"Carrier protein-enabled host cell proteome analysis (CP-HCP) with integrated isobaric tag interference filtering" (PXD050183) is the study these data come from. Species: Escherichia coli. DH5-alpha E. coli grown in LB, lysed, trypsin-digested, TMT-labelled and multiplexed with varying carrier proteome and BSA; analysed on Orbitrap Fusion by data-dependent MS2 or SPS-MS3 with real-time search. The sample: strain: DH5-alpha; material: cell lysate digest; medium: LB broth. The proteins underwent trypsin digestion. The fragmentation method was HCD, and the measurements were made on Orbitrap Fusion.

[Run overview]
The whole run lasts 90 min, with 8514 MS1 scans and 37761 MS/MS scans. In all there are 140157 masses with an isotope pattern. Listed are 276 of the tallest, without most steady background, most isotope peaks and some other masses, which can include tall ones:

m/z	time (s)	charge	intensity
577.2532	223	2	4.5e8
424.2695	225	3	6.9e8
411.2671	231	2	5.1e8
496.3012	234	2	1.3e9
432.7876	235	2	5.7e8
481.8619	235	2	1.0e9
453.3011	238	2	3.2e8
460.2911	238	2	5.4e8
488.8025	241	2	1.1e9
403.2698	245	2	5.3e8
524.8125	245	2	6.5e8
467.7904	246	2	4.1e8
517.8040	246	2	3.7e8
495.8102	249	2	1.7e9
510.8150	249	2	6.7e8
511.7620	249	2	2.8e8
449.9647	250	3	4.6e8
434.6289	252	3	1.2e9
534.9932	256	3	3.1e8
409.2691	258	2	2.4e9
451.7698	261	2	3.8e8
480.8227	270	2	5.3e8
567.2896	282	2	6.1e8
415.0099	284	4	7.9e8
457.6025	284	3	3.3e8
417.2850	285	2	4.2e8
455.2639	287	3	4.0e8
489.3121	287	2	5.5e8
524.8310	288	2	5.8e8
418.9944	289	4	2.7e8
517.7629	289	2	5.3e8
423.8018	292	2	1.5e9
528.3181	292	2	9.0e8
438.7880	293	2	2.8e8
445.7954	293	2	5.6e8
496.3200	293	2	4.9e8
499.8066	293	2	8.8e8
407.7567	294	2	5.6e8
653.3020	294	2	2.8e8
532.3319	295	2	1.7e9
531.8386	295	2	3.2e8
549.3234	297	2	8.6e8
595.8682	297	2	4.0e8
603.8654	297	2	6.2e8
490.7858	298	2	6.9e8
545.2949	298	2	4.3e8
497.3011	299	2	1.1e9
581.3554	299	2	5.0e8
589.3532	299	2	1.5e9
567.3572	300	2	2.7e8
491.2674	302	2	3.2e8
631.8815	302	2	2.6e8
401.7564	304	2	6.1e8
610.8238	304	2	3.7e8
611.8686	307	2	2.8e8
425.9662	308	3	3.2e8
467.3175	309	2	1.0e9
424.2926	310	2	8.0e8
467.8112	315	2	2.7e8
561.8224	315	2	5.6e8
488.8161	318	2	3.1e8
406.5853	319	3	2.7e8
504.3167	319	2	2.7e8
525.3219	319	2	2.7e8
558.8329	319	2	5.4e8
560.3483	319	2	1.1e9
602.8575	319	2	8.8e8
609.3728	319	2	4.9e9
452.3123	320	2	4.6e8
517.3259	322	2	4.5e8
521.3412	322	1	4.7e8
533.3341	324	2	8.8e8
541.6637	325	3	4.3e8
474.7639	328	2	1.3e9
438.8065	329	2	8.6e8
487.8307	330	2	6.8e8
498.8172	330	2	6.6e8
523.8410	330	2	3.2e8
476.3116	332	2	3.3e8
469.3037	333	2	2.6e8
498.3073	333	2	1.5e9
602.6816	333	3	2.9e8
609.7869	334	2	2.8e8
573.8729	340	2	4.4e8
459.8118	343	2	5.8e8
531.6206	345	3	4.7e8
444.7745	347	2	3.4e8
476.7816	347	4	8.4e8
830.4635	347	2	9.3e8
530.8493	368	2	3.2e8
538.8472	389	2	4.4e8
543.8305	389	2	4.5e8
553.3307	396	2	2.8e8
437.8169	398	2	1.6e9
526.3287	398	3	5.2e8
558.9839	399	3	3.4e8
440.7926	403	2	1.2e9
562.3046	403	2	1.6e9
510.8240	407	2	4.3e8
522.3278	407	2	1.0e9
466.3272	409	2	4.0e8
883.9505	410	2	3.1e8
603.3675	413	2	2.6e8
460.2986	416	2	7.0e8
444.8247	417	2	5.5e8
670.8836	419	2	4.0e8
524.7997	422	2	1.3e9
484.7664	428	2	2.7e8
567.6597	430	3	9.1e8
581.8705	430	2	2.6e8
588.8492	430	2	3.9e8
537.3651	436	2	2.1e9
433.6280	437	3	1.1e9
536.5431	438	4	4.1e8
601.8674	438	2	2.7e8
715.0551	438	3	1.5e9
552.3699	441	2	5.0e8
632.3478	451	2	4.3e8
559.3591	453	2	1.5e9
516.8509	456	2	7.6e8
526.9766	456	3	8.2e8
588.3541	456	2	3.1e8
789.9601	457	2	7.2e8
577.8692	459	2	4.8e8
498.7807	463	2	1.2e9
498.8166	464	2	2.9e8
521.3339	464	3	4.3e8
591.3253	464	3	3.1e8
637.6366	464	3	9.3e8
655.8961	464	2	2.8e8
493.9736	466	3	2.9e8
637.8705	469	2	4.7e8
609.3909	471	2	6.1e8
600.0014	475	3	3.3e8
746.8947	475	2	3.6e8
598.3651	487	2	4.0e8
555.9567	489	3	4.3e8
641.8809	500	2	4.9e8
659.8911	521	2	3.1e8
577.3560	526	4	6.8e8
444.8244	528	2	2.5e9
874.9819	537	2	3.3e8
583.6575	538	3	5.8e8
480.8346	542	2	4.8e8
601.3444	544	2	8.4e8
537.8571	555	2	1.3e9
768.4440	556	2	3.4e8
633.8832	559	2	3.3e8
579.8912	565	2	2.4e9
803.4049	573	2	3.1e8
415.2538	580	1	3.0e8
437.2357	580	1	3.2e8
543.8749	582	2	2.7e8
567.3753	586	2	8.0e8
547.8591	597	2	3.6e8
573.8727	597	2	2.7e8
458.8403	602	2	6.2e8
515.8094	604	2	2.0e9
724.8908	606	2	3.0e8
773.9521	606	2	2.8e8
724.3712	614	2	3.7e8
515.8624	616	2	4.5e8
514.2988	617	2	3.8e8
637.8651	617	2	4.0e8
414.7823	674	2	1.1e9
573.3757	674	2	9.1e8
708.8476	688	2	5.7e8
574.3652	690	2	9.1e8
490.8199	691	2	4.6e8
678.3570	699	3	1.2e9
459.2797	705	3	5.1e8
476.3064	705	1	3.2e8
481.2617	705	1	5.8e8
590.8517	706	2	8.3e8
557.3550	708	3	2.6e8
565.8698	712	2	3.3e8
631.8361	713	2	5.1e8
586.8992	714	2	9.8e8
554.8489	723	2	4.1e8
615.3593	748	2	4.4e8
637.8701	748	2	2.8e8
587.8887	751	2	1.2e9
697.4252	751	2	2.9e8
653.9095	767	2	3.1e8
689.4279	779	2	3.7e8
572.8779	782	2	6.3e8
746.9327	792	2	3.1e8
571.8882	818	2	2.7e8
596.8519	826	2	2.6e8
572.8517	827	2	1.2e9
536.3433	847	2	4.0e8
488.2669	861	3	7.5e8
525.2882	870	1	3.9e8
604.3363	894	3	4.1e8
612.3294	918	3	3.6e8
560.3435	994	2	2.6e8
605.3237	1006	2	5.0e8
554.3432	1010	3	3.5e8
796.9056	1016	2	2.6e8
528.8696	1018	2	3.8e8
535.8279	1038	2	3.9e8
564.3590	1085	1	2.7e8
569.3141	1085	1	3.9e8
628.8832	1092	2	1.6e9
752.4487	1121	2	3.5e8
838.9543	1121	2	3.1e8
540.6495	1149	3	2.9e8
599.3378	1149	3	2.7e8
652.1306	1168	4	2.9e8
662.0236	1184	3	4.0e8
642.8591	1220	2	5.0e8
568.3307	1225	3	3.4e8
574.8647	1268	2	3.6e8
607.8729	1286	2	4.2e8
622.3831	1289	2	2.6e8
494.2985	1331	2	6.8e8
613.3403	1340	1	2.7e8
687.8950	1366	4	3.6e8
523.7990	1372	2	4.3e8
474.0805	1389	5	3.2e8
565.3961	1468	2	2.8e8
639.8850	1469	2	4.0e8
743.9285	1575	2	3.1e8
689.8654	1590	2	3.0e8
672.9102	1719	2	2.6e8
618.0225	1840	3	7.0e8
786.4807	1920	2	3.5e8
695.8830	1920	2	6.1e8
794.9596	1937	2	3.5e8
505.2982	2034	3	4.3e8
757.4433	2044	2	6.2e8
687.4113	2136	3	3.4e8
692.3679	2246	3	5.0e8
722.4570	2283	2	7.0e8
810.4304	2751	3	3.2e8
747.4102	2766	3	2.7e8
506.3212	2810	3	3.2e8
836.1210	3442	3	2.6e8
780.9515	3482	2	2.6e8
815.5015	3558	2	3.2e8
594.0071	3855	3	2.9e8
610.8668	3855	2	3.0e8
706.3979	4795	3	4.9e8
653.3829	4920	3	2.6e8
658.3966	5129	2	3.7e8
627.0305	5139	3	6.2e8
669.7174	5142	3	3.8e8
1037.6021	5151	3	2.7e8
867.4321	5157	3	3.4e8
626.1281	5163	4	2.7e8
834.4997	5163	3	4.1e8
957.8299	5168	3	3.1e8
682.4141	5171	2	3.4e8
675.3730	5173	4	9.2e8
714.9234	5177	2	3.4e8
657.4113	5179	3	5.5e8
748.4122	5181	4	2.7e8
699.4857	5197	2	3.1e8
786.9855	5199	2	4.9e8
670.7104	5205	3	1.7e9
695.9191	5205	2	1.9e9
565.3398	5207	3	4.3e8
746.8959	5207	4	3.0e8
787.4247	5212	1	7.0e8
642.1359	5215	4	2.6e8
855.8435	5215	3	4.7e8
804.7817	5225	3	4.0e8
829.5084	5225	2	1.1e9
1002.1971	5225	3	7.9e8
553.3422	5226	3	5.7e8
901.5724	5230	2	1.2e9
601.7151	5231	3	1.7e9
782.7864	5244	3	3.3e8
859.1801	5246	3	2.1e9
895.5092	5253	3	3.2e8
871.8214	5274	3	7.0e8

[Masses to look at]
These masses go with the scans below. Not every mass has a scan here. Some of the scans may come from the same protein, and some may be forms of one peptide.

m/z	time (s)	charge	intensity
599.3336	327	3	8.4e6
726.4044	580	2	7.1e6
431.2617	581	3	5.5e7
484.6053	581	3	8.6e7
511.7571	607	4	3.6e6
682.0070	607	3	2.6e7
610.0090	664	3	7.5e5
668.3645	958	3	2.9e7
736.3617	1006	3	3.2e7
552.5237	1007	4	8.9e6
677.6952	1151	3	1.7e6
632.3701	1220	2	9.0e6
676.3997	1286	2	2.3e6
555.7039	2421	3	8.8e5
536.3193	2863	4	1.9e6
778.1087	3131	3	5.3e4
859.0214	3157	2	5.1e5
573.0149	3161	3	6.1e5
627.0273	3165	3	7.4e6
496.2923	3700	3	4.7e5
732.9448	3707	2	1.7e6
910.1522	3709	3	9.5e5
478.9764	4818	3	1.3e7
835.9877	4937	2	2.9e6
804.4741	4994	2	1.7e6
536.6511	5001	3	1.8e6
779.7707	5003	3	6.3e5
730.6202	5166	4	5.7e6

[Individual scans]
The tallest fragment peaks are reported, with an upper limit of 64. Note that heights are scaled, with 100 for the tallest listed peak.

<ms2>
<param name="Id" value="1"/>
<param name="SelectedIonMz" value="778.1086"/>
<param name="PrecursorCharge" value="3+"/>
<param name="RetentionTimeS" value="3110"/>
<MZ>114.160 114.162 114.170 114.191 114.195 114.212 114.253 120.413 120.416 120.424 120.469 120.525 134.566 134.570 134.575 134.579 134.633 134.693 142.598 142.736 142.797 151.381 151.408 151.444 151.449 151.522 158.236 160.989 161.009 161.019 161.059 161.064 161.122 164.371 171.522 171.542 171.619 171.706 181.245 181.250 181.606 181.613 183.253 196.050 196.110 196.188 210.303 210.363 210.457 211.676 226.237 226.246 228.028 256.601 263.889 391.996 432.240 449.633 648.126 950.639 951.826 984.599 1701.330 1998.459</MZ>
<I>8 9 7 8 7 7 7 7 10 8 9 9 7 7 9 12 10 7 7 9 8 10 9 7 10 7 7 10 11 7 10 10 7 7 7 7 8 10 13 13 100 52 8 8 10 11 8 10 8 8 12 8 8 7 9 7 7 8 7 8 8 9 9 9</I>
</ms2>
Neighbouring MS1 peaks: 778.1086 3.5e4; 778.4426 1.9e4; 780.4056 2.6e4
Best hit: none found

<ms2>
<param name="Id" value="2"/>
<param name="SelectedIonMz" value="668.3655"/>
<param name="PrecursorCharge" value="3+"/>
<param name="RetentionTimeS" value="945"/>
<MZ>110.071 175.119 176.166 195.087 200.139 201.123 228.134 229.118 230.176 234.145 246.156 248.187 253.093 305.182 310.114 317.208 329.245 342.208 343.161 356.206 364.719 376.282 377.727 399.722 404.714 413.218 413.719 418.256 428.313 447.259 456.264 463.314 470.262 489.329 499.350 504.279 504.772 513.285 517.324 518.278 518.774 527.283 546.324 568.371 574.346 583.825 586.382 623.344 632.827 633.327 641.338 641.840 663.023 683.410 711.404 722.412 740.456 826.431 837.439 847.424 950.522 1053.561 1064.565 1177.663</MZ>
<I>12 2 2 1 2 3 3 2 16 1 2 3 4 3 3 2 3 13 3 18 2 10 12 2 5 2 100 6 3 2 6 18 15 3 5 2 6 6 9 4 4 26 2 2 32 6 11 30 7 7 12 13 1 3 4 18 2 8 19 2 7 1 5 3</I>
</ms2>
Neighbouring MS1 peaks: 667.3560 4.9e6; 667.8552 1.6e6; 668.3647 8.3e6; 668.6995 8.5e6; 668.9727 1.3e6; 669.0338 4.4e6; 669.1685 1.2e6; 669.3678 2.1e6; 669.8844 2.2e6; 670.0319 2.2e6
Best hit: [+229.1629]-STVGHDLNLDVC[+57.0215]SK[+229.1629] [secure]
Annotated peaks:
- y1, 376.282
- y2, 463.314
- y3, 623.344
- y4, 722.412
- y5, 837.439
- y6, 950.522
- y7, 1064.565
- y8, 1177.663
- b1, 317.208
- b2, 418.256
- b3, 517.324
- b4, 574.346
- b5, 711.404
- b5 2+, 356.206
- b6, 826.431
- b6 2+, 413.719
- b7 2+, 470.262
- b8, 1053.561
- b8 2+, 527.283
- b9 2+, 583.825
- b10 2+, 641.338
- b6-H2O 2+, 404.714
- b8-H2O 2+, 518.278
- b8-NH3 2+, 518.774
- b10-NH3 2+, 632.827
- a3, 489.329
- a5, 683.410
- internal GH, 195.087
- internal LN-CO, 200.139
- internal TV, 201.123
- internal LN, 228.134
- internal DL, 229.118
- internal HD, 253.093
- internal GHD, 310.114
- imm. H, 110.071
- b10-NH3 2+ iso1, 633.327
- b10 2+ iso1, 641.840

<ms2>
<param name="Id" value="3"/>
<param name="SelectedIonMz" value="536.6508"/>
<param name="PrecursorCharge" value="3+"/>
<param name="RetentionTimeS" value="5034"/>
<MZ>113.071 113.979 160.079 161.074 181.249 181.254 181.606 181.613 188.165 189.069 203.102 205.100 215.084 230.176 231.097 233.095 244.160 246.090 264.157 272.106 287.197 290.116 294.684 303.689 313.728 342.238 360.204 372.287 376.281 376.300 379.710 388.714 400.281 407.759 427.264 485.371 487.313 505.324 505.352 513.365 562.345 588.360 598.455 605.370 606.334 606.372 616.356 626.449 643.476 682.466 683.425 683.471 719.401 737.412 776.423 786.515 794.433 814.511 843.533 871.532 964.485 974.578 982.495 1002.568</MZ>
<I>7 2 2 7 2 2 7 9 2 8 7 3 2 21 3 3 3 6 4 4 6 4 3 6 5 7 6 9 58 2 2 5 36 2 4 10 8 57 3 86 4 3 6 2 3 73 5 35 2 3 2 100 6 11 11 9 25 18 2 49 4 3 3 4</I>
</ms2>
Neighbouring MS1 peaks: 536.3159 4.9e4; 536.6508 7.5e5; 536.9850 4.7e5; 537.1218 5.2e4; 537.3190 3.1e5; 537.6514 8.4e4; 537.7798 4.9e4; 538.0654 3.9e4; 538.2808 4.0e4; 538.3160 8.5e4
Best hit: [+229.1629]-GLLIGMGMTEK[+229.1629] [secure]
Annotated peaks:
- y1, 376.281
- y2, 505.324
- y3, 606.372
- y3 2+, 303.689
- y4, 737.412
- y5, 794.433
- y7, 982.495
- b1, 287.197
- b2, 400.281
- b3, 513.365
- b4, 626.449
- b5, 683.471
- b6, 814.511
- b7, 871.532
- b8, 1002.568
- y2-H2O, 487.313
- y2-H2O 2+, 244.160
- y3-H2O, 588.360
- y3-H2O 2+, 294.684
- y4-H2O, 719.401
- y4-H2O 2+, 360.204
- y5-H2O, 776.423
- y5-H2O 2+, 388.714
- y7-H2O, 964.485
- a2, 372.287
- a3, 485.371
- a4, 598.455
- a6, 786.515
- a7, 843.533
- a8, 974.578
- internal GM-CO, 161.074
- internal GM, 189.069
- internal TE-CO, 203.102
- internal TE, 231.097
- internal MT, 233.095
- internal GMG, 246.090

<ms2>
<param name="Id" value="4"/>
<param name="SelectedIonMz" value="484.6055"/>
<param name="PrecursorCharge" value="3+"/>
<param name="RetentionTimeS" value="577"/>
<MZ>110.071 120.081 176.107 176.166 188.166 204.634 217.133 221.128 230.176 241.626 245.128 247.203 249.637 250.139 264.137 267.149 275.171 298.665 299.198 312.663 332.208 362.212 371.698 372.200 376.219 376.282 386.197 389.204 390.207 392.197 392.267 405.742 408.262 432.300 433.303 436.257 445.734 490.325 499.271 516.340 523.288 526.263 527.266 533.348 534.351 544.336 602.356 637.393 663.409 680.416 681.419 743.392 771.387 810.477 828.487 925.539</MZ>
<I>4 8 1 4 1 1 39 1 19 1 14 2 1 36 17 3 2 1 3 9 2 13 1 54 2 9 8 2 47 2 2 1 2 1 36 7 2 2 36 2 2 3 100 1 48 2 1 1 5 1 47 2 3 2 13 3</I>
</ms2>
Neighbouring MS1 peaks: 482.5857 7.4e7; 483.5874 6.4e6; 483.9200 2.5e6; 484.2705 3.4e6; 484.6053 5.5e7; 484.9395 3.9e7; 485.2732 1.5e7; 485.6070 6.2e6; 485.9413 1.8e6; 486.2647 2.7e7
Best hit: [+229.1629]-C[+57.0215]HPFFTGK[+229.1629] [secure]
Annotated peaks:
- y1, 376.282
- y2, 433.303
- y3, 534.351
- y4, 681.419
- y5, 828.487
- y6, 925.539
- b1, 390.207
- b2, 527.266
- b2 2+, 264.137
- b3 2+, 312.663
- b4, 771.387
- b4 2+, 386.197
- y3-H2O, 516.340
- y4-H2O, 663.409
- y4-H2O 2+, 332.208
- y5-H2O, 810.477
- y5-H2O 2+, 405.742
- y7-NH3 2+, 523.288
- a1, 362.212
- a2, 499.271
- a4, 743.392
- imm. H, 110.071
- imm. F, 120.081

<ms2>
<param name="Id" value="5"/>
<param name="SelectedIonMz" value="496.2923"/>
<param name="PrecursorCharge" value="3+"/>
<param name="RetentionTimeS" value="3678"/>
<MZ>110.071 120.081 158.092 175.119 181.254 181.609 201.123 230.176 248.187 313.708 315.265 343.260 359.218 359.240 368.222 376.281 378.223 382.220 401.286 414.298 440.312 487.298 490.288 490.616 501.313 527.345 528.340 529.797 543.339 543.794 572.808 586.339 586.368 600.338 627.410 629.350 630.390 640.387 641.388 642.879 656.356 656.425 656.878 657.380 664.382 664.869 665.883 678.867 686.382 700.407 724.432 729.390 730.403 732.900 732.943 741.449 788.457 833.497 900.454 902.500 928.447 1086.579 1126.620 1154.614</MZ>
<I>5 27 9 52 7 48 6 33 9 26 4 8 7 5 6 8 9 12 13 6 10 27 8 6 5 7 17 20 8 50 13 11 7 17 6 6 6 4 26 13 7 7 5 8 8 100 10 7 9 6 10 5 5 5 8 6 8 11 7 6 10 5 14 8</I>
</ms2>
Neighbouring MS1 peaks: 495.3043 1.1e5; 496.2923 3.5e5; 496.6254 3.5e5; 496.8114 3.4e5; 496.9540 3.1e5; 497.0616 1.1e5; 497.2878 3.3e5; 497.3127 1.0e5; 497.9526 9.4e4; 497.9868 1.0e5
Best hit: [+229.1629]-LANVNPPELLR with a sodium ion in place of a proton (+21.982 Da); the site is not settled [probable]
Annotated peaks:
- y1, 175.119
- y3, 401.286
- y10 2+, 572.808
- b1, 343.260
- b2, 414.298
- b3, 528.340
- b4, 627.410
- b5, 741.449
- b8, 1086.579
- y1-NH3, 158.092
- y6-NH3, 729.390
- y10-H2O, 1126.620
- b5-NH3, 724.432
- a1, 315.265
- precursor-H2O 3+, 490.288
- precursor-NH3 3+, 490.616

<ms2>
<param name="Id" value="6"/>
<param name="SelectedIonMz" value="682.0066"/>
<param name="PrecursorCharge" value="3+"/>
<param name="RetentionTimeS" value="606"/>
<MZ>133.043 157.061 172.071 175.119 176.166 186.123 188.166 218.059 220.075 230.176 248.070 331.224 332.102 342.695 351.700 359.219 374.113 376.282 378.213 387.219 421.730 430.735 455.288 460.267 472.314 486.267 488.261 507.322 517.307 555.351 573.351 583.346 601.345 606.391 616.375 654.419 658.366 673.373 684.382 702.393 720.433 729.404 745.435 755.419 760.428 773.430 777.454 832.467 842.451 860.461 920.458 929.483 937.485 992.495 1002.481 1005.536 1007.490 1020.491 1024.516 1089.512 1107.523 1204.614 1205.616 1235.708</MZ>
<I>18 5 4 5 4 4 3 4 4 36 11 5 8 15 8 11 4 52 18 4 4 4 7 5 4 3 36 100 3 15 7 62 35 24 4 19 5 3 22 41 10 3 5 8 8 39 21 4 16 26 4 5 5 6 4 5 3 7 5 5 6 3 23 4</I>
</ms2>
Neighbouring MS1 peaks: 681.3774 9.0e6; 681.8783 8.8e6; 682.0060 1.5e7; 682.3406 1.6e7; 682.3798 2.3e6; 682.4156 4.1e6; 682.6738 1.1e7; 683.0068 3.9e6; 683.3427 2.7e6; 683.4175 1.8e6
Best hit: [+229.1629]-EEITASC[+57.0215]SC[+57.0215]GNVMK[+229.1629] [secure]
Annotated peaks:
- y1, 376.282
- y2, 507.322
- y3, 606.391
- y4, 720.433
- y5, 777.454
- y6, 937.485
- y7, 1024.516
- b1, 359.219
- b2, 488.261
- b3, 601.345
- b4, 702.393
- b5, 773.430
- b6, 860.461
- b7, 1020.491
- b8, 1107.523
- y5-NH3, 760.428
- y6-NH3, 920.458
- y7-NH3, 1007.490
- b4-H2O, 684.382
- b5-H2O, 755.419
- b6-H2O, 842.451
- b7-H2O, 1002.481
- b8-H2O, 1089.512
- a1, 331.224
- a2, 460.267
- a3, 573.351
- a5, 745.435
- a6, 832.467
- a7, 992.495
- internal GN, 172.071
- internal C[+57.0215]G, 218.059
- internal SC[+57.0215]-CO, 220.075
- internal SC[+57.0215], 248.070
- internal C[+57.0215]GN, 332.102
- imm. C(cam), 133.043

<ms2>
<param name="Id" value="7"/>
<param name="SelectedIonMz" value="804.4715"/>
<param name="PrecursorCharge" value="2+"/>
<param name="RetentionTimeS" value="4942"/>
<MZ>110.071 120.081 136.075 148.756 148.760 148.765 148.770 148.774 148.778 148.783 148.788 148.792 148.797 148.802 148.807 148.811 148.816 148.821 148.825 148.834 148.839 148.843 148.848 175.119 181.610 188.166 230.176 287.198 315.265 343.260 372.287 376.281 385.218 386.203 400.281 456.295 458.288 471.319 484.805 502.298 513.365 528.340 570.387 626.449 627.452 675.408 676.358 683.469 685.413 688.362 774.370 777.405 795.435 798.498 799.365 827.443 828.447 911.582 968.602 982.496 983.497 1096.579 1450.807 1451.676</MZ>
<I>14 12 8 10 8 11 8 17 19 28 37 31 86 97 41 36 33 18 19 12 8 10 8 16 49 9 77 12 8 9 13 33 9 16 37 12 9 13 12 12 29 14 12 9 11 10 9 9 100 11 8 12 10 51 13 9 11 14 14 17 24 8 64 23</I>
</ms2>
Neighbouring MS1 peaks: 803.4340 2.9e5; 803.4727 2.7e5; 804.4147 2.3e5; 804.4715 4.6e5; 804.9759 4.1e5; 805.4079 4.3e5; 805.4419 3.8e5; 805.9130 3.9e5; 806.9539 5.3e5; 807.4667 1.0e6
The same neutral mass as scan 3, at another charge, but 2 min earlier. Shared peaks include that scan's b1, b2, b3, b4, b5, y1 and y7.
Best hit: [+229.1629]-GLLIGMGMTEK[+229.1629] [probable]
Annotated peaks:
- y1, 376.281
- y7, 982.496
- b1, 287.198
- b2, 400.281
- b3, 513.365
- b4, 626.449
- b5, 683.469
- y5-NH3, 777.405
- a2, 372.287

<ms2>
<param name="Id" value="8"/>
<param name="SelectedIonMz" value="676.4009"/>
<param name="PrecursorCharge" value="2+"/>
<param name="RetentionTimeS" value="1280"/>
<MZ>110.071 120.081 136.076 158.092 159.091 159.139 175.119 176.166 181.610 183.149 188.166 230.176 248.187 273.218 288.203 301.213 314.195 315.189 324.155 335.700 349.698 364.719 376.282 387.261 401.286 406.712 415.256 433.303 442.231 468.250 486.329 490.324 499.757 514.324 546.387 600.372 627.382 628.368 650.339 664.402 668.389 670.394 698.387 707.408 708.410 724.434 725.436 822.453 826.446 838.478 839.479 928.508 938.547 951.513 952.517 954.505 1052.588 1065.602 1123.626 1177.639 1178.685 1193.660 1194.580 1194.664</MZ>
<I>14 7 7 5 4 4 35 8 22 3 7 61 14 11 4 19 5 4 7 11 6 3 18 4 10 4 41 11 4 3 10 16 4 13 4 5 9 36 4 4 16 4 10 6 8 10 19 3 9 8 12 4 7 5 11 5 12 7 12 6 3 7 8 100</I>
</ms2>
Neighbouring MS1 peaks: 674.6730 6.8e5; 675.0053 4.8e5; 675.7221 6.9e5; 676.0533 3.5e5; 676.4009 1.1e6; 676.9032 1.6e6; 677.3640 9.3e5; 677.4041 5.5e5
Compared with scan 5, the neutral mass is about 135.07 Da lighter. Recurring here: that scan's y1 and y3. Moved by the same mass: that scan's b8 to 951.513 (b7 here).
Best hit: [+229.1629]-ANVNPPELLR [secure]
Annotated peaks:
- y1, 175.119
- y2, 288.203
- y3, 401.286
- y5, 627.382
- y5 2+, 314.195
- y6, 724.434
- y7, 838.478
- b2, 415.256
- b3, 514.324
- b4, 628.368
- b7, 951.513
- y1-NH3, 158.092
- b5-H2O, 707.408
- a2, 387.261
- a3, 486.329
- internal PPE, 324.155

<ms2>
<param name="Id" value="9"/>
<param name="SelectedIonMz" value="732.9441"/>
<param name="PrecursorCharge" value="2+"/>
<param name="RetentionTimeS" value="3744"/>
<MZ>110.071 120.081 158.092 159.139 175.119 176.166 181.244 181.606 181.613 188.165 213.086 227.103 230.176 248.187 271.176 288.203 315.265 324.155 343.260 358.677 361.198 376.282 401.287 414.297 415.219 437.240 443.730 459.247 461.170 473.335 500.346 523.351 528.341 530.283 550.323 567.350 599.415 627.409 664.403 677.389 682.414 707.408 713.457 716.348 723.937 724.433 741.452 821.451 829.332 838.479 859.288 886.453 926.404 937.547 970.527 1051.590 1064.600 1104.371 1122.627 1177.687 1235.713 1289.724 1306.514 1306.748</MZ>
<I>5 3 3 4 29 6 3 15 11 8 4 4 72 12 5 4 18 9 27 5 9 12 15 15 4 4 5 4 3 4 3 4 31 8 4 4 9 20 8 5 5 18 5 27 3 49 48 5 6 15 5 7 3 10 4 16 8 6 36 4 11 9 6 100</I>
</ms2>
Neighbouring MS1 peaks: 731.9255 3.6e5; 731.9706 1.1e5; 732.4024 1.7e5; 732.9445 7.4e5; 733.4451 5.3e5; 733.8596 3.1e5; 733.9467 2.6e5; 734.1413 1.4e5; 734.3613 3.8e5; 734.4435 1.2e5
Against scan 5, this peptide measures about 21.98 Da lighter. The peaks in common include scan 5's b1, b2, b3, b4, b5, y1 and y3. Shifted by that mass: scan 5's b8 to 1064.600.
Best hit: [+229.1629]-LANVNPPELLR [secure]
Annotated peaks:
- y1, 175.119
- y2, 288.203
- y3, 401.287
- y6, 724.433
- y7, 838.479
- y8, 937.547
- y9, 1051.590
- y10, 1122.627
- b1, 343.260
- b2, 414.297
- b3, 528.341
- b4, 627.409
- b5, 741.452
- b8, 1064.600
- b9, 1177.687
- y1-NH3, 158.092
- y2-NH3, 271.176
- y6-NH3, 707.408
- y7-NH3, 821.451
- a1, 315.265
- a3, 500.346
- precursor-H2O 2+, 723.937
- internal PE, 227.103
- internal PPE, 324.155
- internal PPEL, 437.240
- internal PPELL, 550.323

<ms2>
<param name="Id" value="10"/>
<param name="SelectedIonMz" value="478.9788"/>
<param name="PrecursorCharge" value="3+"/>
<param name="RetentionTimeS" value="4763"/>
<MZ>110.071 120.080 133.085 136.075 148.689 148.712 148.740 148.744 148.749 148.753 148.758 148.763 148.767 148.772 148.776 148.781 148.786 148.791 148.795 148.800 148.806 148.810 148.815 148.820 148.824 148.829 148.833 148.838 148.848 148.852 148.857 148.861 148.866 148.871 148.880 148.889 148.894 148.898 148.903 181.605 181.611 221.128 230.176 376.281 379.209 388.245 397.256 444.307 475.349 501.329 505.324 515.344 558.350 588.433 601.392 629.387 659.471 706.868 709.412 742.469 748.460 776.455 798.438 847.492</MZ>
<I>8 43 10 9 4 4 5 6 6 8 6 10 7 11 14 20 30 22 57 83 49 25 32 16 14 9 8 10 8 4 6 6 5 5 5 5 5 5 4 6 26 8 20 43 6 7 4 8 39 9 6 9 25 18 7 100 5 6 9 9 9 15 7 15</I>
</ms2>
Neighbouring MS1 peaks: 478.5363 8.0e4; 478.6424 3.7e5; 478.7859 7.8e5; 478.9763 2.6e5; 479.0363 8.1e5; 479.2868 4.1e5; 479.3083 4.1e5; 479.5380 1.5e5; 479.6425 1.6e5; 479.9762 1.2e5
Best hit: [+229.1629]-SAIGAFALVK[+229.1629] [secure]
Annotated peaks:
- y1, 376.281
- y2, 475.349
- y3, 588.433
- y4, 659.471
- b2, 388.245
- b3, 501.329
- b4, 558.350
- b5, 629.387
- b6, 776.455
- b7, 847.492
- a5, 601.392
- a6, 748.460
- imm. F, 120.080

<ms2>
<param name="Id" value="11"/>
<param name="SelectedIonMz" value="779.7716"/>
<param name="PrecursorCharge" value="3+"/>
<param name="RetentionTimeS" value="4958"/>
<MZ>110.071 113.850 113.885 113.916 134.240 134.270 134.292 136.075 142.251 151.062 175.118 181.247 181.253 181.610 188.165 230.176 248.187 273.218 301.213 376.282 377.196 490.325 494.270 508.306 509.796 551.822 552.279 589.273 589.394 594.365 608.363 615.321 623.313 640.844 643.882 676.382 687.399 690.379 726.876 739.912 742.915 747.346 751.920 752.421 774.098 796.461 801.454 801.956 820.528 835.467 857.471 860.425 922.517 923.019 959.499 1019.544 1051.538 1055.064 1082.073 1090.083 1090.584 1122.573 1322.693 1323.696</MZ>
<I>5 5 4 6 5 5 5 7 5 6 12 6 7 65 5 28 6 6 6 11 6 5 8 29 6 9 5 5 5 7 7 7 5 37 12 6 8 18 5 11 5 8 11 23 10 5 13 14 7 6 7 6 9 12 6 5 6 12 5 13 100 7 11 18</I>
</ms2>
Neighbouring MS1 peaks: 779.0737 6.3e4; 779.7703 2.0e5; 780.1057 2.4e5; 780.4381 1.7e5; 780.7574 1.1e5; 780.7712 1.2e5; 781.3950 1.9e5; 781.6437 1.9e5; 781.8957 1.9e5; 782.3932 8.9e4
Best hit: [+229.1629]-AANK[+229.1629]GDSLASEVIEYVGR [secure]
Annotated peaks:
- y1, 175.118
- y4, 494.270
- y5, 623.313
- y7, 835.467
- y9, 1051.538
- y10, 1122.573
- y12, 1322.693
- b1, 301.213
- b6 2+, 508.306
- b7 2+, 551.822
- b8 2+, 608.363
- b9 2+, 643.882
- b10 2+, 687.399
- b11 2+, 751.920
- b12 2+, 801.454
- b14 2+, 922.517
- b17 2+, 1082.073
- b11-H2O 2+, 742.915
- a1, 273.218
- precursor-NH3 3+, 774.098
- imm. Y, 136.075
- b12 2+ iso1, 801.956
- b14 2+ iso1, 923.019
- y12 iso1, 1323.696

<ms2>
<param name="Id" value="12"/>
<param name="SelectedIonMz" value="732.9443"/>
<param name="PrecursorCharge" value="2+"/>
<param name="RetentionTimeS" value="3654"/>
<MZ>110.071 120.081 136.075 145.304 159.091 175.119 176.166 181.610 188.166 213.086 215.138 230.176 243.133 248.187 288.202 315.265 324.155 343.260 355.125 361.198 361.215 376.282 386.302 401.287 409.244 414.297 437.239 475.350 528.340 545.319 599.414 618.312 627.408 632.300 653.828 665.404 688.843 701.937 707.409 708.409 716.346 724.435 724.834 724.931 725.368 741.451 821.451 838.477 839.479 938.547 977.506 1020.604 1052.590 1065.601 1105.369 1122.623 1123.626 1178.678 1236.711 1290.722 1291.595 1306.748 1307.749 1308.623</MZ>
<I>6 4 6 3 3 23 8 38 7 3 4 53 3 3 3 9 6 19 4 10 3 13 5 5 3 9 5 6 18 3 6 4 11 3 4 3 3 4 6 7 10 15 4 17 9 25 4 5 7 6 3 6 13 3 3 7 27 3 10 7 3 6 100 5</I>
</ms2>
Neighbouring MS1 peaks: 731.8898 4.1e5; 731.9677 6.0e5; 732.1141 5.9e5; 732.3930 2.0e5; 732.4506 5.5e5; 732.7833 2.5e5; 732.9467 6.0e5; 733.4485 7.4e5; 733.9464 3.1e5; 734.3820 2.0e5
Same precursor as scan 9, but 2 min earlier. Shared peaks include scan 9's b4, b5, y1, y2, y3, y6, y7 and y10.
Best hit: [+229.1629]-LANVNPPELLR [secure]
Annotated peaks:
- y1, 175.119
- y2, 288.202
- y3, 401.287
- y6, 724.435
- y7, 838.477
- y10, 1122.623
- b1, 343.260
- b2, 414.297
- b3, 528.340
- b4, 627.408
- b5, 741.451
- y6-NH3, 707.409
- y7-NH3, 821.451
- a1, 315.265
- a2, 386.302
- internal PPE, 324.155
- internal PPEL, 437.239

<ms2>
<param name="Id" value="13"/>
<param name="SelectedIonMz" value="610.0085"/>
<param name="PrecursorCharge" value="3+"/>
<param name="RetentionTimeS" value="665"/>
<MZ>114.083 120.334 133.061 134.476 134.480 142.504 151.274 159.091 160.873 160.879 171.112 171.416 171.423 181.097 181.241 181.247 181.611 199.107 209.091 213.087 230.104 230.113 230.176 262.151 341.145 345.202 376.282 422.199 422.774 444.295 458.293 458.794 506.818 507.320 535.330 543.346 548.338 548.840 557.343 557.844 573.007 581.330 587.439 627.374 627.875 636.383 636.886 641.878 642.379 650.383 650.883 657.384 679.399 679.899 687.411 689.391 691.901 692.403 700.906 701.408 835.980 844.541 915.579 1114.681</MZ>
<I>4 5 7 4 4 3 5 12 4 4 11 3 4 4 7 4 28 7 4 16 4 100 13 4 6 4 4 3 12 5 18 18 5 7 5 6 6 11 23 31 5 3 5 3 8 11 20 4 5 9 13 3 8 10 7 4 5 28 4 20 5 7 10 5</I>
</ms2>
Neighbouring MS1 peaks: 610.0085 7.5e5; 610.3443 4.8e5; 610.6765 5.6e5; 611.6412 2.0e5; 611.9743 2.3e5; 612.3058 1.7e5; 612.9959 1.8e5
Best hit: [+229.1629]-K[+229.1629]QEAPTWTPTPN [secure]
Annotated peaks:
- y1, 133.061
- y2, 230.113
- b1, 587.439
- b3, 844.541
- b3 2+, 422.774
- b4, 915.579
- b4 2+, 458.293
- b5 2+, 506.818
- b6 2+, 557.343
- b7 2+, 650.383
- b8 2+, 700.906
- y2-NH3, 213.087
- b6-H2O 2+, 548.338
- b6-NH3 2+, 548.840
- b7-NH3 2+, 641.878
- b8-H2O 2+, 691.901
- b8-NH3 2+, 692.403
- imm. W, 159.091
- b4 2+ iso1, 458.794
- b6 2+ iso1, 557.844
- b7-NH3 2+ iso1, 642.379
- b7 2+ iso1, 650.883

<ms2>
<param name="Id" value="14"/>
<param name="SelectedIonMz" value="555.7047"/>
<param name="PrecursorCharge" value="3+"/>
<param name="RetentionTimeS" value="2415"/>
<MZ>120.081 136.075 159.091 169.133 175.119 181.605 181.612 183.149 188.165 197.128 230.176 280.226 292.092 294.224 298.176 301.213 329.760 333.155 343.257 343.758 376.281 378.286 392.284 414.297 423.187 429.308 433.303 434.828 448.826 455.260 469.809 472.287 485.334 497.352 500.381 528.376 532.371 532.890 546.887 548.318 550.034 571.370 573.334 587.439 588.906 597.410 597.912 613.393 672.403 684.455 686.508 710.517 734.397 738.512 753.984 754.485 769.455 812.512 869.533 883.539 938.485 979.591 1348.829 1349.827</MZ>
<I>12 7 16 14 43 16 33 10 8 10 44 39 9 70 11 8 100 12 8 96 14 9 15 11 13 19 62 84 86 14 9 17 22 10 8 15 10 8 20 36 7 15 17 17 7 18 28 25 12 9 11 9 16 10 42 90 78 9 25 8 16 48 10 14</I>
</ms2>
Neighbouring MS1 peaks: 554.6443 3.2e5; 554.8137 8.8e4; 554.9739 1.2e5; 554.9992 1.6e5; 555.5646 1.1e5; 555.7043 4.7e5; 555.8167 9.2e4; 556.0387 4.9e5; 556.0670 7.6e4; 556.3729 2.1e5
Best hit: [+229.1629]-K[+229.1629]VPLPVTPSLR [secure]
Annotated peaks:
- y1, 175.119
- y4, 472.287
- y5, 573.334
- y6, 672.403
- y7, 769.455
- y9, 979.591
- b1, 587.439
- b1 2+, 294.224
- b2, 686.508
- b2 2+, 343.758
- b3 2+, 392.284
- b4 2+, 448.826
- b5 2+, 497.352
- b6 2+, 546.887
- b7 2+, 597.410
- y4-NH3, 455.260
- b7-NH3 2+, 588.906
- precursor-NH3 3+, 550.034

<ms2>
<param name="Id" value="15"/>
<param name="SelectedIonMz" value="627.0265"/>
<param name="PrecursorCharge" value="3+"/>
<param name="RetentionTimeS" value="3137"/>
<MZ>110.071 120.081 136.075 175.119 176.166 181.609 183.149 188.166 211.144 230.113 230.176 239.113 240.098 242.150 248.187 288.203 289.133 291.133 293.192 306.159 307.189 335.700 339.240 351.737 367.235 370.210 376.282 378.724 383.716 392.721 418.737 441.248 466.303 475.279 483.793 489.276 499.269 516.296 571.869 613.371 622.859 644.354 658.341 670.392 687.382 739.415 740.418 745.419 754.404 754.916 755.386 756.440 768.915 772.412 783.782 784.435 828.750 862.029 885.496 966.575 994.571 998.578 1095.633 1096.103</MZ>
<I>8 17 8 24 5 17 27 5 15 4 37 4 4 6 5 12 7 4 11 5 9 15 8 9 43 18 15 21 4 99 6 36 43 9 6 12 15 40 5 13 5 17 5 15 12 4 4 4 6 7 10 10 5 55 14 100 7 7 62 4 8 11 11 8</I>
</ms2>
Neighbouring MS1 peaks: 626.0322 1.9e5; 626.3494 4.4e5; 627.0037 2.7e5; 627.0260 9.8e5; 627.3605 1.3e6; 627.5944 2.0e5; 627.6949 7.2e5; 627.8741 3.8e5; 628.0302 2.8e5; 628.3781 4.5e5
Best hit: [+229.1629]-HVFGNPLIQQPLMR [secure]
Annotated peaks:
- y1, 175.119
- y2, 306.159
- y4, 516.296
- y5, 644.354
- y6, 772.412
- y7, 885.496
- y8, 998.578
- y9, 1095.633
- b1, 367.235
- b2, 466.303
- b3, 613.371
- b3 2+, 307.189
- b4, 670.392
- b4 2+, 335.700
- b5, 784.435
- b5 2+, 392.721
- b6 2+, 441.248
- b7, 994.571
- y2-NH3, 289.133
- y4-NH3, 499.269
- y6-NH3, 755.386
- b5-H2O 2+, 383.716
- b7-NH3 2+, 489.276
- a1, 339.240
- a5, 756.440
- a7, 966.575
- internal PL-CO, 183.149
- internal PL, 211.144
- internal IQ, 242.150
- internal IQQ, 370.210
- imm. H, 110.071
- imm. F, 120.081

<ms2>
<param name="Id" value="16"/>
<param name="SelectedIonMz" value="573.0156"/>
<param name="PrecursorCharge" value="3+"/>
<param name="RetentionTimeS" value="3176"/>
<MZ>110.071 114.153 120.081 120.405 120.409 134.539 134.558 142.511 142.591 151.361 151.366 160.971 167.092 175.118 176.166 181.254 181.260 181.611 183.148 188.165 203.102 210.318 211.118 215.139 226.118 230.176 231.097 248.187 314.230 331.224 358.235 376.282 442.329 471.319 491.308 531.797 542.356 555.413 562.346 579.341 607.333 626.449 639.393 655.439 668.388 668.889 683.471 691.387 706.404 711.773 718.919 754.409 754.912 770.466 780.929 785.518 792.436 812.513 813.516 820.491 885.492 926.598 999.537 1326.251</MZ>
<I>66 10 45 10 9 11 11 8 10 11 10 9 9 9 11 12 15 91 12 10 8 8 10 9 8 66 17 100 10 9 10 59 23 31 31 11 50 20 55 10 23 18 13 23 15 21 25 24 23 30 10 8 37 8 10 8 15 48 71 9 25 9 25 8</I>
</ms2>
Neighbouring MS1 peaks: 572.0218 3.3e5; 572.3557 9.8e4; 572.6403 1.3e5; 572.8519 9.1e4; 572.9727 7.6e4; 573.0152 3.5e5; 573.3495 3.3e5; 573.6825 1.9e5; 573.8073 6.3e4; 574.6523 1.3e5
Best hit: [+229.1629]-IVIAGEITEADK[+229.1629] [secure]
Annotated peaks:
- y1, 376.282
- y2, 491.308
- y3, 562.346
- y4, 691.387
- y5, 792.436
- b2, 442.329
- b3, 555.413
- b4, 626.449
- b5, 683.471
- b6, 812.513

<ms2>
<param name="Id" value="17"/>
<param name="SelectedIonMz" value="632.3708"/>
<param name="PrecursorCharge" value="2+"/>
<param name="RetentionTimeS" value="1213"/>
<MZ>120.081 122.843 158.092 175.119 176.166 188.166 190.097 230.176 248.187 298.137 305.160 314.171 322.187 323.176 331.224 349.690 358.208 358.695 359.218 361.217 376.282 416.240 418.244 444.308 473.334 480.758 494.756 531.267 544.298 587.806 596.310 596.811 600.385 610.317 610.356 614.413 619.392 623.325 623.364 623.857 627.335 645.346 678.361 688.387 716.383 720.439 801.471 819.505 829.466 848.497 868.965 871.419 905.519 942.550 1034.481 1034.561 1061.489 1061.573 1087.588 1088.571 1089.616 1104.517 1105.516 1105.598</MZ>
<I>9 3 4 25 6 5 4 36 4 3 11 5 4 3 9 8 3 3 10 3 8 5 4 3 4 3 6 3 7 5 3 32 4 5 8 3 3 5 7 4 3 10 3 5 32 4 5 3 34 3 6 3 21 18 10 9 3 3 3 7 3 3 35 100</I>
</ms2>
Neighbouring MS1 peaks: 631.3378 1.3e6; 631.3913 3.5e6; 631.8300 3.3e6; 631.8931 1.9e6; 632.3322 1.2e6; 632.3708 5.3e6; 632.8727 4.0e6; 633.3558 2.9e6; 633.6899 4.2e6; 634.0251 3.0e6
Best hit: [+229.1629]-EGQTALLFR [secure]
Annotated peaks:
- y1, 175.119
- y2, 322.187
- y5, 619.392
- y6, 720.439
- y7, 848.497
- y8, 905.519
- b1, 359.218
- b2, 416.240
- b3, 544.298
- b4, 645.346
- b5, 716.383
- b6, 829.466
- b7, 942.550
- b8, 1089.616
- y1-NH3, 158.092
- y2-NH3, 305.160
- y3-NH3, 418.244
- b4-H2O, 627.335
- a1, 331.224
- a5, 688.387
- a6, 801.471
- precursor-H2O 2+, 623.364
- precursor-NH3 2+, 623.857
- imm. F, 120.081

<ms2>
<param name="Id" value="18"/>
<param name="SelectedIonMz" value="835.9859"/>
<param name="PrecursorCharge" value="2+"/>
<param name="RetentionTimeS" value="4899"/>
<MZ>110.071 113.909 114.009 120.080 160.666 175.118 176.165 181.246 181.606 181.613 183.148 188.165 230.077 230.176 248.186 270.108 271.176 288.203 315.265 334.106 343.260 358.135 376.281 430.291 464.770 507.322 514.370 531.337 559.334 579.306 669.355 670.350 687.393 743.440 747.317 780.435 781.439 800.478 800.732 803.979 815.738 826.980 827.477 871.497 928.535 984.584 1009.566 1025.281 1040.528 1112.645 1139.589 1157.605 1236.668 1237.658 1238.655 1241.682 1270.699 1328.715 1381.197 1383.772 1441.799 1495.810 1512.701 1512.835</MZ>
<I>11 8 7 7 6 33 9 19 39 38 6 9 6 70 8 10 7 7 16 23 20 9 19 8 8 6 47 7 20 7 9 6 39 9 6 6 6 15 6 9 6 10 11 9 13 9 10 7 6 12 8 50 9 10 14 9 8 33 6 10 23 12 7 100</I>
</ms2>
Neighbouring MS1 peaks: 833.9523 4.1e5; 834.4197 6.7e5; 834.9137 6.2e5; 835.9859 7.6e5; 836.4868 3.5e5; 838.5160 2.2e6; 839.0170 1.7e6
Best hit: [+229.1629]-LSEQIQNDLLLR [secure]
Annotated peaks:
- y1, 175.118
- y2, 288.203
- y4, 514.370
- y6, 743.440
- y7, 871.497
- y8, 984.584
- y9, 1112.645
- y10, 1241.682
- y11, 1328.715
- b1, 343.260
- b2, 430.291
- b3, 559.334
- b4, 687.393
- b5, 800.478
- b6, 928.535
- b8, 1157.605
- b9, 1270.699
- b10, 1383.772
- y2-NH3, 271.176
- b4-NH3, 670.350
- b8-H2O, 1139.589
- a1, 315.265
- a3, 531.337
- precursor-H2O 2+, 826.980
- precursor-NH3 2+, 827.477
- internal ND, 230.077
- internal QND, 358.135

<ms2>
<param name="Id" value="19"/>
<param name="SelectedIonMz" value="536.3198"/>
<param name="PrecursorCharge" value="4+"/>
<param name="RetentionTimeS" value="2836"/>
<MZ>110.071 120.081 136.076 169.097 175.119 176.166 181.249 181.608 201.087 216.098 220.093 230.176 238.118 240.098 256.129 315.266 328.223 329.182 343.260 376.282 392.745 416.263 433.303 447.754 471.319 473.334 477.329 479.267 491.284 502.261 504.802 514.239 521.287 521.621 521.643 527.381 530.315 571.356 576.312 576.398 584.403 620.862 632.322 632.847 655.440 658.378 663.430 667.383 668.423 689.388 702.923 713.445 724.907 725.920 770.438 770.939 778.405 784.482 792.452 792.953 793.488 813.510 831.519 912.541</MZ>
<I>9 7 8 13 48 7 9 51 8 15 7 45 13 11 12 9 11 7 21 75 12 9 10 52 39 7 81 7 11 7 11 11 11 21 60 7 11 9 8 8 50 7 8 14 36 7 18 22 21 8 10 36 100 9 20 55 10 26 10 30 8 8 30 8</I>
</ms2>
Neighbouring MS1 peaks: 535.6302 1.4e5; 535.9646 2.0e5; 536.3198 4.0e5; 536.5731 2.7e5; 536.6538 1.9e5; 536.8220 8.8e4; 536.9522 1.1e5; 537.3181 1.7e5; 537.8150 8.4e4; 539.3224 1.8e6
Best hit: [+229.1629]-IQIAEQSQLAPASVTK[+229.1629] [secure]
Annotated peaks:
- y1, 376.282
- y2, 477.329
- y3, 576.398
- y4, 663.430
- y6, 831.519
- y6 2+, 416.263
- b1, 343.260
- b2, 471.319
- b3, 584.403
- b4, 655.440
- b5, 784.482
- b6, 912.541
- y6-H2O, 813.510
- y13-H2O 2+, 770.939
- a1, 315.266

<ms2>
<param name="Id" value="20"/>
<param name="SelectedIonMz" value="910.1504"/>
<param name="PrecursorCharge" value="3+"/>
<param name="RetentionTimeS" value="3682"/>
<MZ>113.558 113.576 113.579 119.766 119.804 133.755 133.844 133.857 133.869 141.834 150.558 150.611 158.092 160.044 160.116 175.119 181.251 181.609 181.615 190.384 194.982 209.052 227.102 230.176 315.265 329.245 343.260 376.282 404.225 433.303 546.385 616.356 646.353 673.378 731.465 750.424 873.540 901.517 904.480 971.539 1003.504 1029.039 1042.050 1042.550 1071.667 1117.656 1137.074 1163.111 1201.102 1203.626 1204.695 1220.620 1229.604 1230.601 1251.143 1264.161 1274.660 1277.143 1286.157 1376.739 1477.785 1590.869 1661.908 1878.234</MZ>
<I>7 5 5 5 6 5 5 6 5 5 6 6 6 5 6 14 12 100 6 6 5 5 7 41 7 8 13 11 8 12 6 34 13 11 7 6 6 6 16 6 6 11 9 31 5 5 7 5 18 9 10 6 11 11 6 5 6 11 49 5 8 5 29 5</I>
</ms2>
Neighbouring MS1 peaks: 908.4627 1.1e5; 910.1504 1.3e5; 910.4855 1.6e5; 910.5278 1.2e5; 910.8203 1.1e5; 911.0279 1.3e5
Best hit: [+229.1629]-VQSELGQSLATRPELEDIEASAR [probable]
Annotated peaks:
- y1, 175.119
- y4, 404.225
- y6, 646.353
- y9, 1003.504
- y11, 1229.604
- b4, 673.378
- b7, 971.539
- b12 2+, 750.424
- b17 2+, 1042.050
- b19 2+, 1163.111
- y1-NH3, 158.092
- precursor-NH3 3+, 904.480
- y11 iso1, 1230.601

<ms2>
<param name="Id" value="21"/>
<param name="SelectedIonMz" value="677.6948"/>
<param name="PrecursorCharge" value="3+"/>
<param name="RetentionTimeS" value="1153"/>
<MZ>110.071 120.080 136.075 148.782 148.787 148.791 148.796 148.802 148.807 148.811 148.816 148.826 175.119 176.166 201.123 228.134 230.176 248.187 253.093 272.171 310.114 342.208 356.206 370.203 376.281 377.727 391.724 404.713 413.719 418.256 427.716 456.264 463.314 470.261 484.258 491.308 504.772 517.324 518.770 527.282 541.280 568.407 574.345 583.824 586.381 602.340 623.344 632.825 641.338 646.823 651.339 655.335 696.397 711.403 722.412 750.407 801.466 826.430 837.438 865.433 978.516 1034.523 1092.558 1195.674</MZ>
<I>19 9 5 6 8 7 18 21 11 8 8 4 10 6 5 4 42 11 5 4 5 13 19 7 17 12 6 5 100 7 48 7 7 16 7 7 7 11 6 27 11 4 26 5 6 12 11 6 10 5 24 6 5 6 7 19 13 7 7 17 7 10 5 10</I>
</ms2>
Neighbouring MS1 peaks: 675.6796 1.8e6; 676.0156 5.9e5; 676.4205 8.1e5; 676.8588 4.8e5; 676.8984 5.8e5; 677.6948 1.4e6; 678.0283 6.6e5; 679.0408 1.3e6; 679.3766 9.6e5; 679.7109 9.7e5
Against scan 2, the neutral mass is about 27.99 Da heavier. Recurring here: scan 2's b5 2+, b6, b6 2+, b7 2+, b8 2+, b9 2+, b10 2+ and y1. Moved by the same mass: scan 2's y2 to 491.308, y3 to 651.339, y4 to 750.407, y5 to 865.433, y6 to 978.516.
Best hit: [+229.1629]-STVGHDLNLDVC[+57.0215]S[+27.9949]K[+229.1629] [probable]
Annotated peaks:
- y1, 376.281
- y2, 491.308
- y3, 651.339
- y4, 750.407
- y5, 865.433
- y6, 978.516
- y7, 1092.558
- b2, 418.256
- b3, 517.324
- b4, 574.345
- b5, 711.403
- b5 2+, 356.206
- b6, 826.430
- b6 2+, 413.719
- b7 2+, 470.261
- b8 2+, 527.282
- b9 2+, 583.824
- b10 2+, 641.338
- b6-H2O 2+, 404.713
- b8-NH3 2+, 518.770
- b10-NH3 2+, 632.825
- internal TV, 201.123
- internal LN, 228.134
- internal HD, 253.093
- internal GHD, 310.114
- imm. H, 110.071

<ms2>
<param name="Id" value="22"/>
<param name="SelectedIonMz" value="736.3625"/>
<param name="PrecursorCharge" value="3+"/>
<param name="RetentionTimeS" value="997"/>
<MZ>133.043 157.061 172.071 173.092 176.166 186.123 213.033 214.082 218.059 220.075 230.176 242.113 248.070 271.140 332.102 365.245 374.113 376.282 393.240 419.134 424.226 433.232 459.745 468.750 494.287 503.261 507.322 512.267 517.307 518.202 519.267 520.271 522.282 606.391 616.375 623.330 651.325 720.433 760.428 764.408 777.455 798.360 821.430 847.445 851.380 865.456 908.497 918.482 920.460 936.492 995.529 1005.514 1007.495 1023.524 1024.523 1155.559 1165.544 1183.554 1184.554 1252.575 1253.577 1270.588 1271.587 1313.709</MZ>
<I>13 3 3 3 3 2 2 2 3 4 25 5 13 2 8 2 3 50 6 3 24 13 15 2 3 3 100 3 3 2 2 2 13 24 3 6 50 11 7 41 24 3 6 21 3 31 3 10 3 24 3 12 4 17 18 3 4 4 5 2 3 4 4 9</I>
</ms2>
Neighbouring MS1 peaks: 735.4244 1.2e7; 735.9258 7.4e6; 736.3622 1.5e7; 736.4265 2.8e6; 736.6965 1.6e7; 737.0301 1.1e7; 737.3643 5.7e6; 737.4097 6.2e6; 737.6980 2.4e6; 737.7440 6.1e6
Compared with scan 6, the neutral mass is about 163.07 Da heavier. Shared peaks include scan 6's y1, y2, y3, y4, y5 and y7. Shifted by that mass: that scan's b1 to 522.282 (b2 here), b2 to 651.325 (b3 here), b3 to 764.408 (b4 here), b4 to 865.456 (b5 here), b5 to 936.492 (b6 here).
Best hit: [+229.1629]-YEEITASC[+57.0215]SC[+57.0215]GNVMK[+229.1629] [secure]
Annotated peaks:
- y1, 376.282
- y2, 507.322
- y3, 606.391
- y4, 720.433
- y5, 777.455
- y7, 1024.523
- y8, 1184.554
- y9, 1271.587
- b1, 393.240
- b2, 522.282
- b3, 651.325
- b4, 764.408
- b5, 865.456
- b6, 936.492
- b7, 1023.524
- b8, 1183.554
- b9, 1270.588
- y5-NH3, 760.428
- y6-NH3, 920.460
- y7-NH3, 1007.495
- y9-H2O, 1253.577
- b5-H2O, 847.445
- b6-H2O, 918.482
- b7-H2O, 1005.514
- b8-H2O, 1165.544
- b9-H2O, 1252.575
- a1, 365.245
- a2, 494.287
- a3, 623.330
- a6, 908.497
- a7, 995.529
- a8, 1155.559
- internal GN, 172.071
- internal TA, 173.092
- internal C[+57.0215]G, 218.059
- imm. C(cam), 133.043

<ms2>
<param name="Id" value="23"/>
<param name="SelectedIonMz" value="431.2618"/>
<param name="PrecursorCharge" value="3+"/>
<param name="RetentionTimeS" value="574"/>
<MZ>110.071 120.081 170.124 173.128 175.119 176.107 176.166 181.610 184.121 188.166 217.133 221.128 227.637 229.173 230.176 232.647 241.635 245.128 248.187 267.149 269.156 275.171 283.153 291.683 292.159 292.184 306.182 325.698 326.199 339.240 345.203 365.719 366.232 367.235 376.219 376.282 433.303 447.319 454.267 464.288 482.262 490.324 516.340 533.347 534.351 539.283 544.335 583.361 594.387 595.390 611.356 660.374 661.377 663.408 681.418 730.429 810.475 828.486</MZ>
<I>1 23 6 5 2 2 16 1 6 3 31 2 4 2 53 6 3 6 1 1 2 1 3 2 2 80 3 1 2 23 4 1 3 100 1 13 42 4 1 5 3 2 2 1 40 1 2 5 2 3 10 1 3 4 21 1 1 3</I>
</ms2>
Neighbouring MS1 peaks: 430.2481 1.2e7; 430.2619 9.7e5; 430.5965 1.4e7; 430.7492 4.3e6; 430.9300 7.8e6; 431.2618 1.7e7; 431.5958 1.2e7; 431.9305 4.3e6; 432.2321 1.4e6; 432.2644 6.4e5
Against scan 4, the neutral mass is about 160.03 Da lighter. The two peak together, so the shorter may have broken off the longer in the ion source. Shared peaks include that scan's y1, y2, y3, y4 and y5. Moved by the same mass, divided by the ion's charge: scan 4's b2 to 367.235 (b1 here), b2 2+ to 184.121 (b1 2+ here), b3 2+ to 232.647 (b2 2+ here), b4 to 611.356 (b3 here), b4 2+ to 306.182 (b3 2+ here).
Best hit: [+229.1629]-HPFFTGK[+229.1629] [secure]
Annotated peaks:
- y1, 376.282
- y2, 433.303
- y3, 534.351
- y4, 681.418
- y5, 828.486
- b1, 367.235
- b1 2+, 184.121
- b2, 464.288
- b2 2+, 232.647
- b3, 611.356
- b3 2+, 306.182
- y3-H2O, 516.340
- y4-H2O, 663.408
- y5-H2O, 810.475
- y6-H2O 2+, 454.267
- a1, 339.240
- a3, 583.361
- imm. H, 110.071
- imm. F, 120.081

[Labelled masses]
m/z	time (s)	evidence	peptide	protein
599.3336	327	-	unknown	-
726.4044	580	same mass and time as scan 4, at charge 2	[+229.1629]-C[+57.0215]HPFFTGK[+229.1629]	rpmE
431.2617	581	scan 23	[+229.1629]-HPFFTGK[+229.1629]	rpmE
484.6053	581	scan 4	[+229.1629]-C[+57.0215]HPFFTGK[+229.1629]	rpmE
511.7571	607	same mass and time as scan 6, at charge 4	[+229.1629]-EEITASC[+57.0215]SC[+57.0215]GNVMK[+229.1629]	rpmE
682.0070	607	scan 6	[+229.1629]-EEITASC[+57.0215]SC[+57.0215]GNVMK[+229.1629]	rpmE
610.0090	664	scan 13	[+229.1629]-K[+229.1629]QEAPTWTPTPN	erfK
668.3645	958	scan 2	[+229.1629]-STVGHDLNLDVC[+57.0215]SK[+229.1629]	rpmE
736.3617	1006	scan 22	[+229.1629]-YEEITASC[+57.0215]SC[+57.0215]GNVMK[+229.1629]	rpmE
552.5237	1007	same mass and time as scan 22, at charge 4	[+229.1629]-YEEITASC[+57.0215]SC[+57.0215]GNVMK[+229.1629]	rpmE
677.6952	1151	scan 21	[+229.1629]-STVGHDLNLDVC[+57.0215]S[+27.9949]K[+229.1629]	rpmE
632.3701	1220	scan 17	[+229.1629]-EGQTALLFR	aidB
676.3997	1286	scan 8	[+229.1629]-ANVNPPELLR	aidB
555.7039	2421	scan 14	[+229.1629]-K[+229.1629]VPLPVTPSLR	erfK
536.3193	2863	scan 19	[+229.1629]-IQIAEQSQLAPASVTK[+229.1629]	nagC
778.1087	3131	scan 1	unknown	-
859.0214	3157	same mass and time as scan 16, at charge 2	[+229.1629]-IVIAGEITEADK[+229.1629]	nagC
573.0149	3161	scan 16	[+229.1629]-IVIAGEITEADK[+229.1629]	nagC
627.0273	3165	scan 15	[+229.1629]-HVFGNPLIQQPLMR	aidB
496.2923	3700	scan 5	[+229.1629]-LANVNPPELLR and a sodium ion in place of a proton (+21.982 Da), position not fixed by the fragments	aidB
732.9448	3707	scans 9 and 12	[+229.1629]-LANVNPPELLR	aidB
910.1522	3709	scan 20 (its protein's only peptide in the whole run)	[+229.1629]-VQSELGQSLATRPELEDIEASAR	corA (rests on one peptide)
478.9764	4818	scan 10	[+229.1629]-SAIGAFALVK[+229.1629]	nagC
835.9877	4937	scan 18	[+229.1629]-LSEQIQNDLLLR	aidB
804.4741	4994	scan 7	[+229.1629]-GLLIGMGMTEK[+229.1629]	aidB
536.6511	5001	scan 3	[+229.1629]-GLLIGMGMTEK[+229.1629]	aidB
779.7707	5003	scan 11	[+229.1629]-AANK[+229.1629]GDSLASEVIEYVGR	nagC
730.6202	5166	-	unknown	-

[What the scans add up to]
- Scans 2, 4, 6, 21, 22 and 23: 5 peptides of Large ribosomal subunit protein bL31 (rpmE, P0A7N0). These scans cover residues 9-23 and 26-47 of its 70 residues.
- Scans 3, 5, 7, 8, 9, 12, 15, 17 and 18: 6 peptides of Putative acyl-CoA dehydrogenase AidB (aidB, P33224). These scans cover residues 61-71, 177-187, 325-338, 349-357 and 523-534 of its 541 residues.
- Scans 10, 11, 16 and 19: 4 peptides of N-acetylglucosamine repressor (nagC, P0AF22). These scans cover residues 36-51, 303-320, 338-349 and 382-391 of its 406 residues.
- Scans 13 and 14: 2 peptides of Probable L,D-transpeptidase ErfK/SrfK (erfK, P39176). These scans cover residues 142-153 and 265-275 of its 310 residues.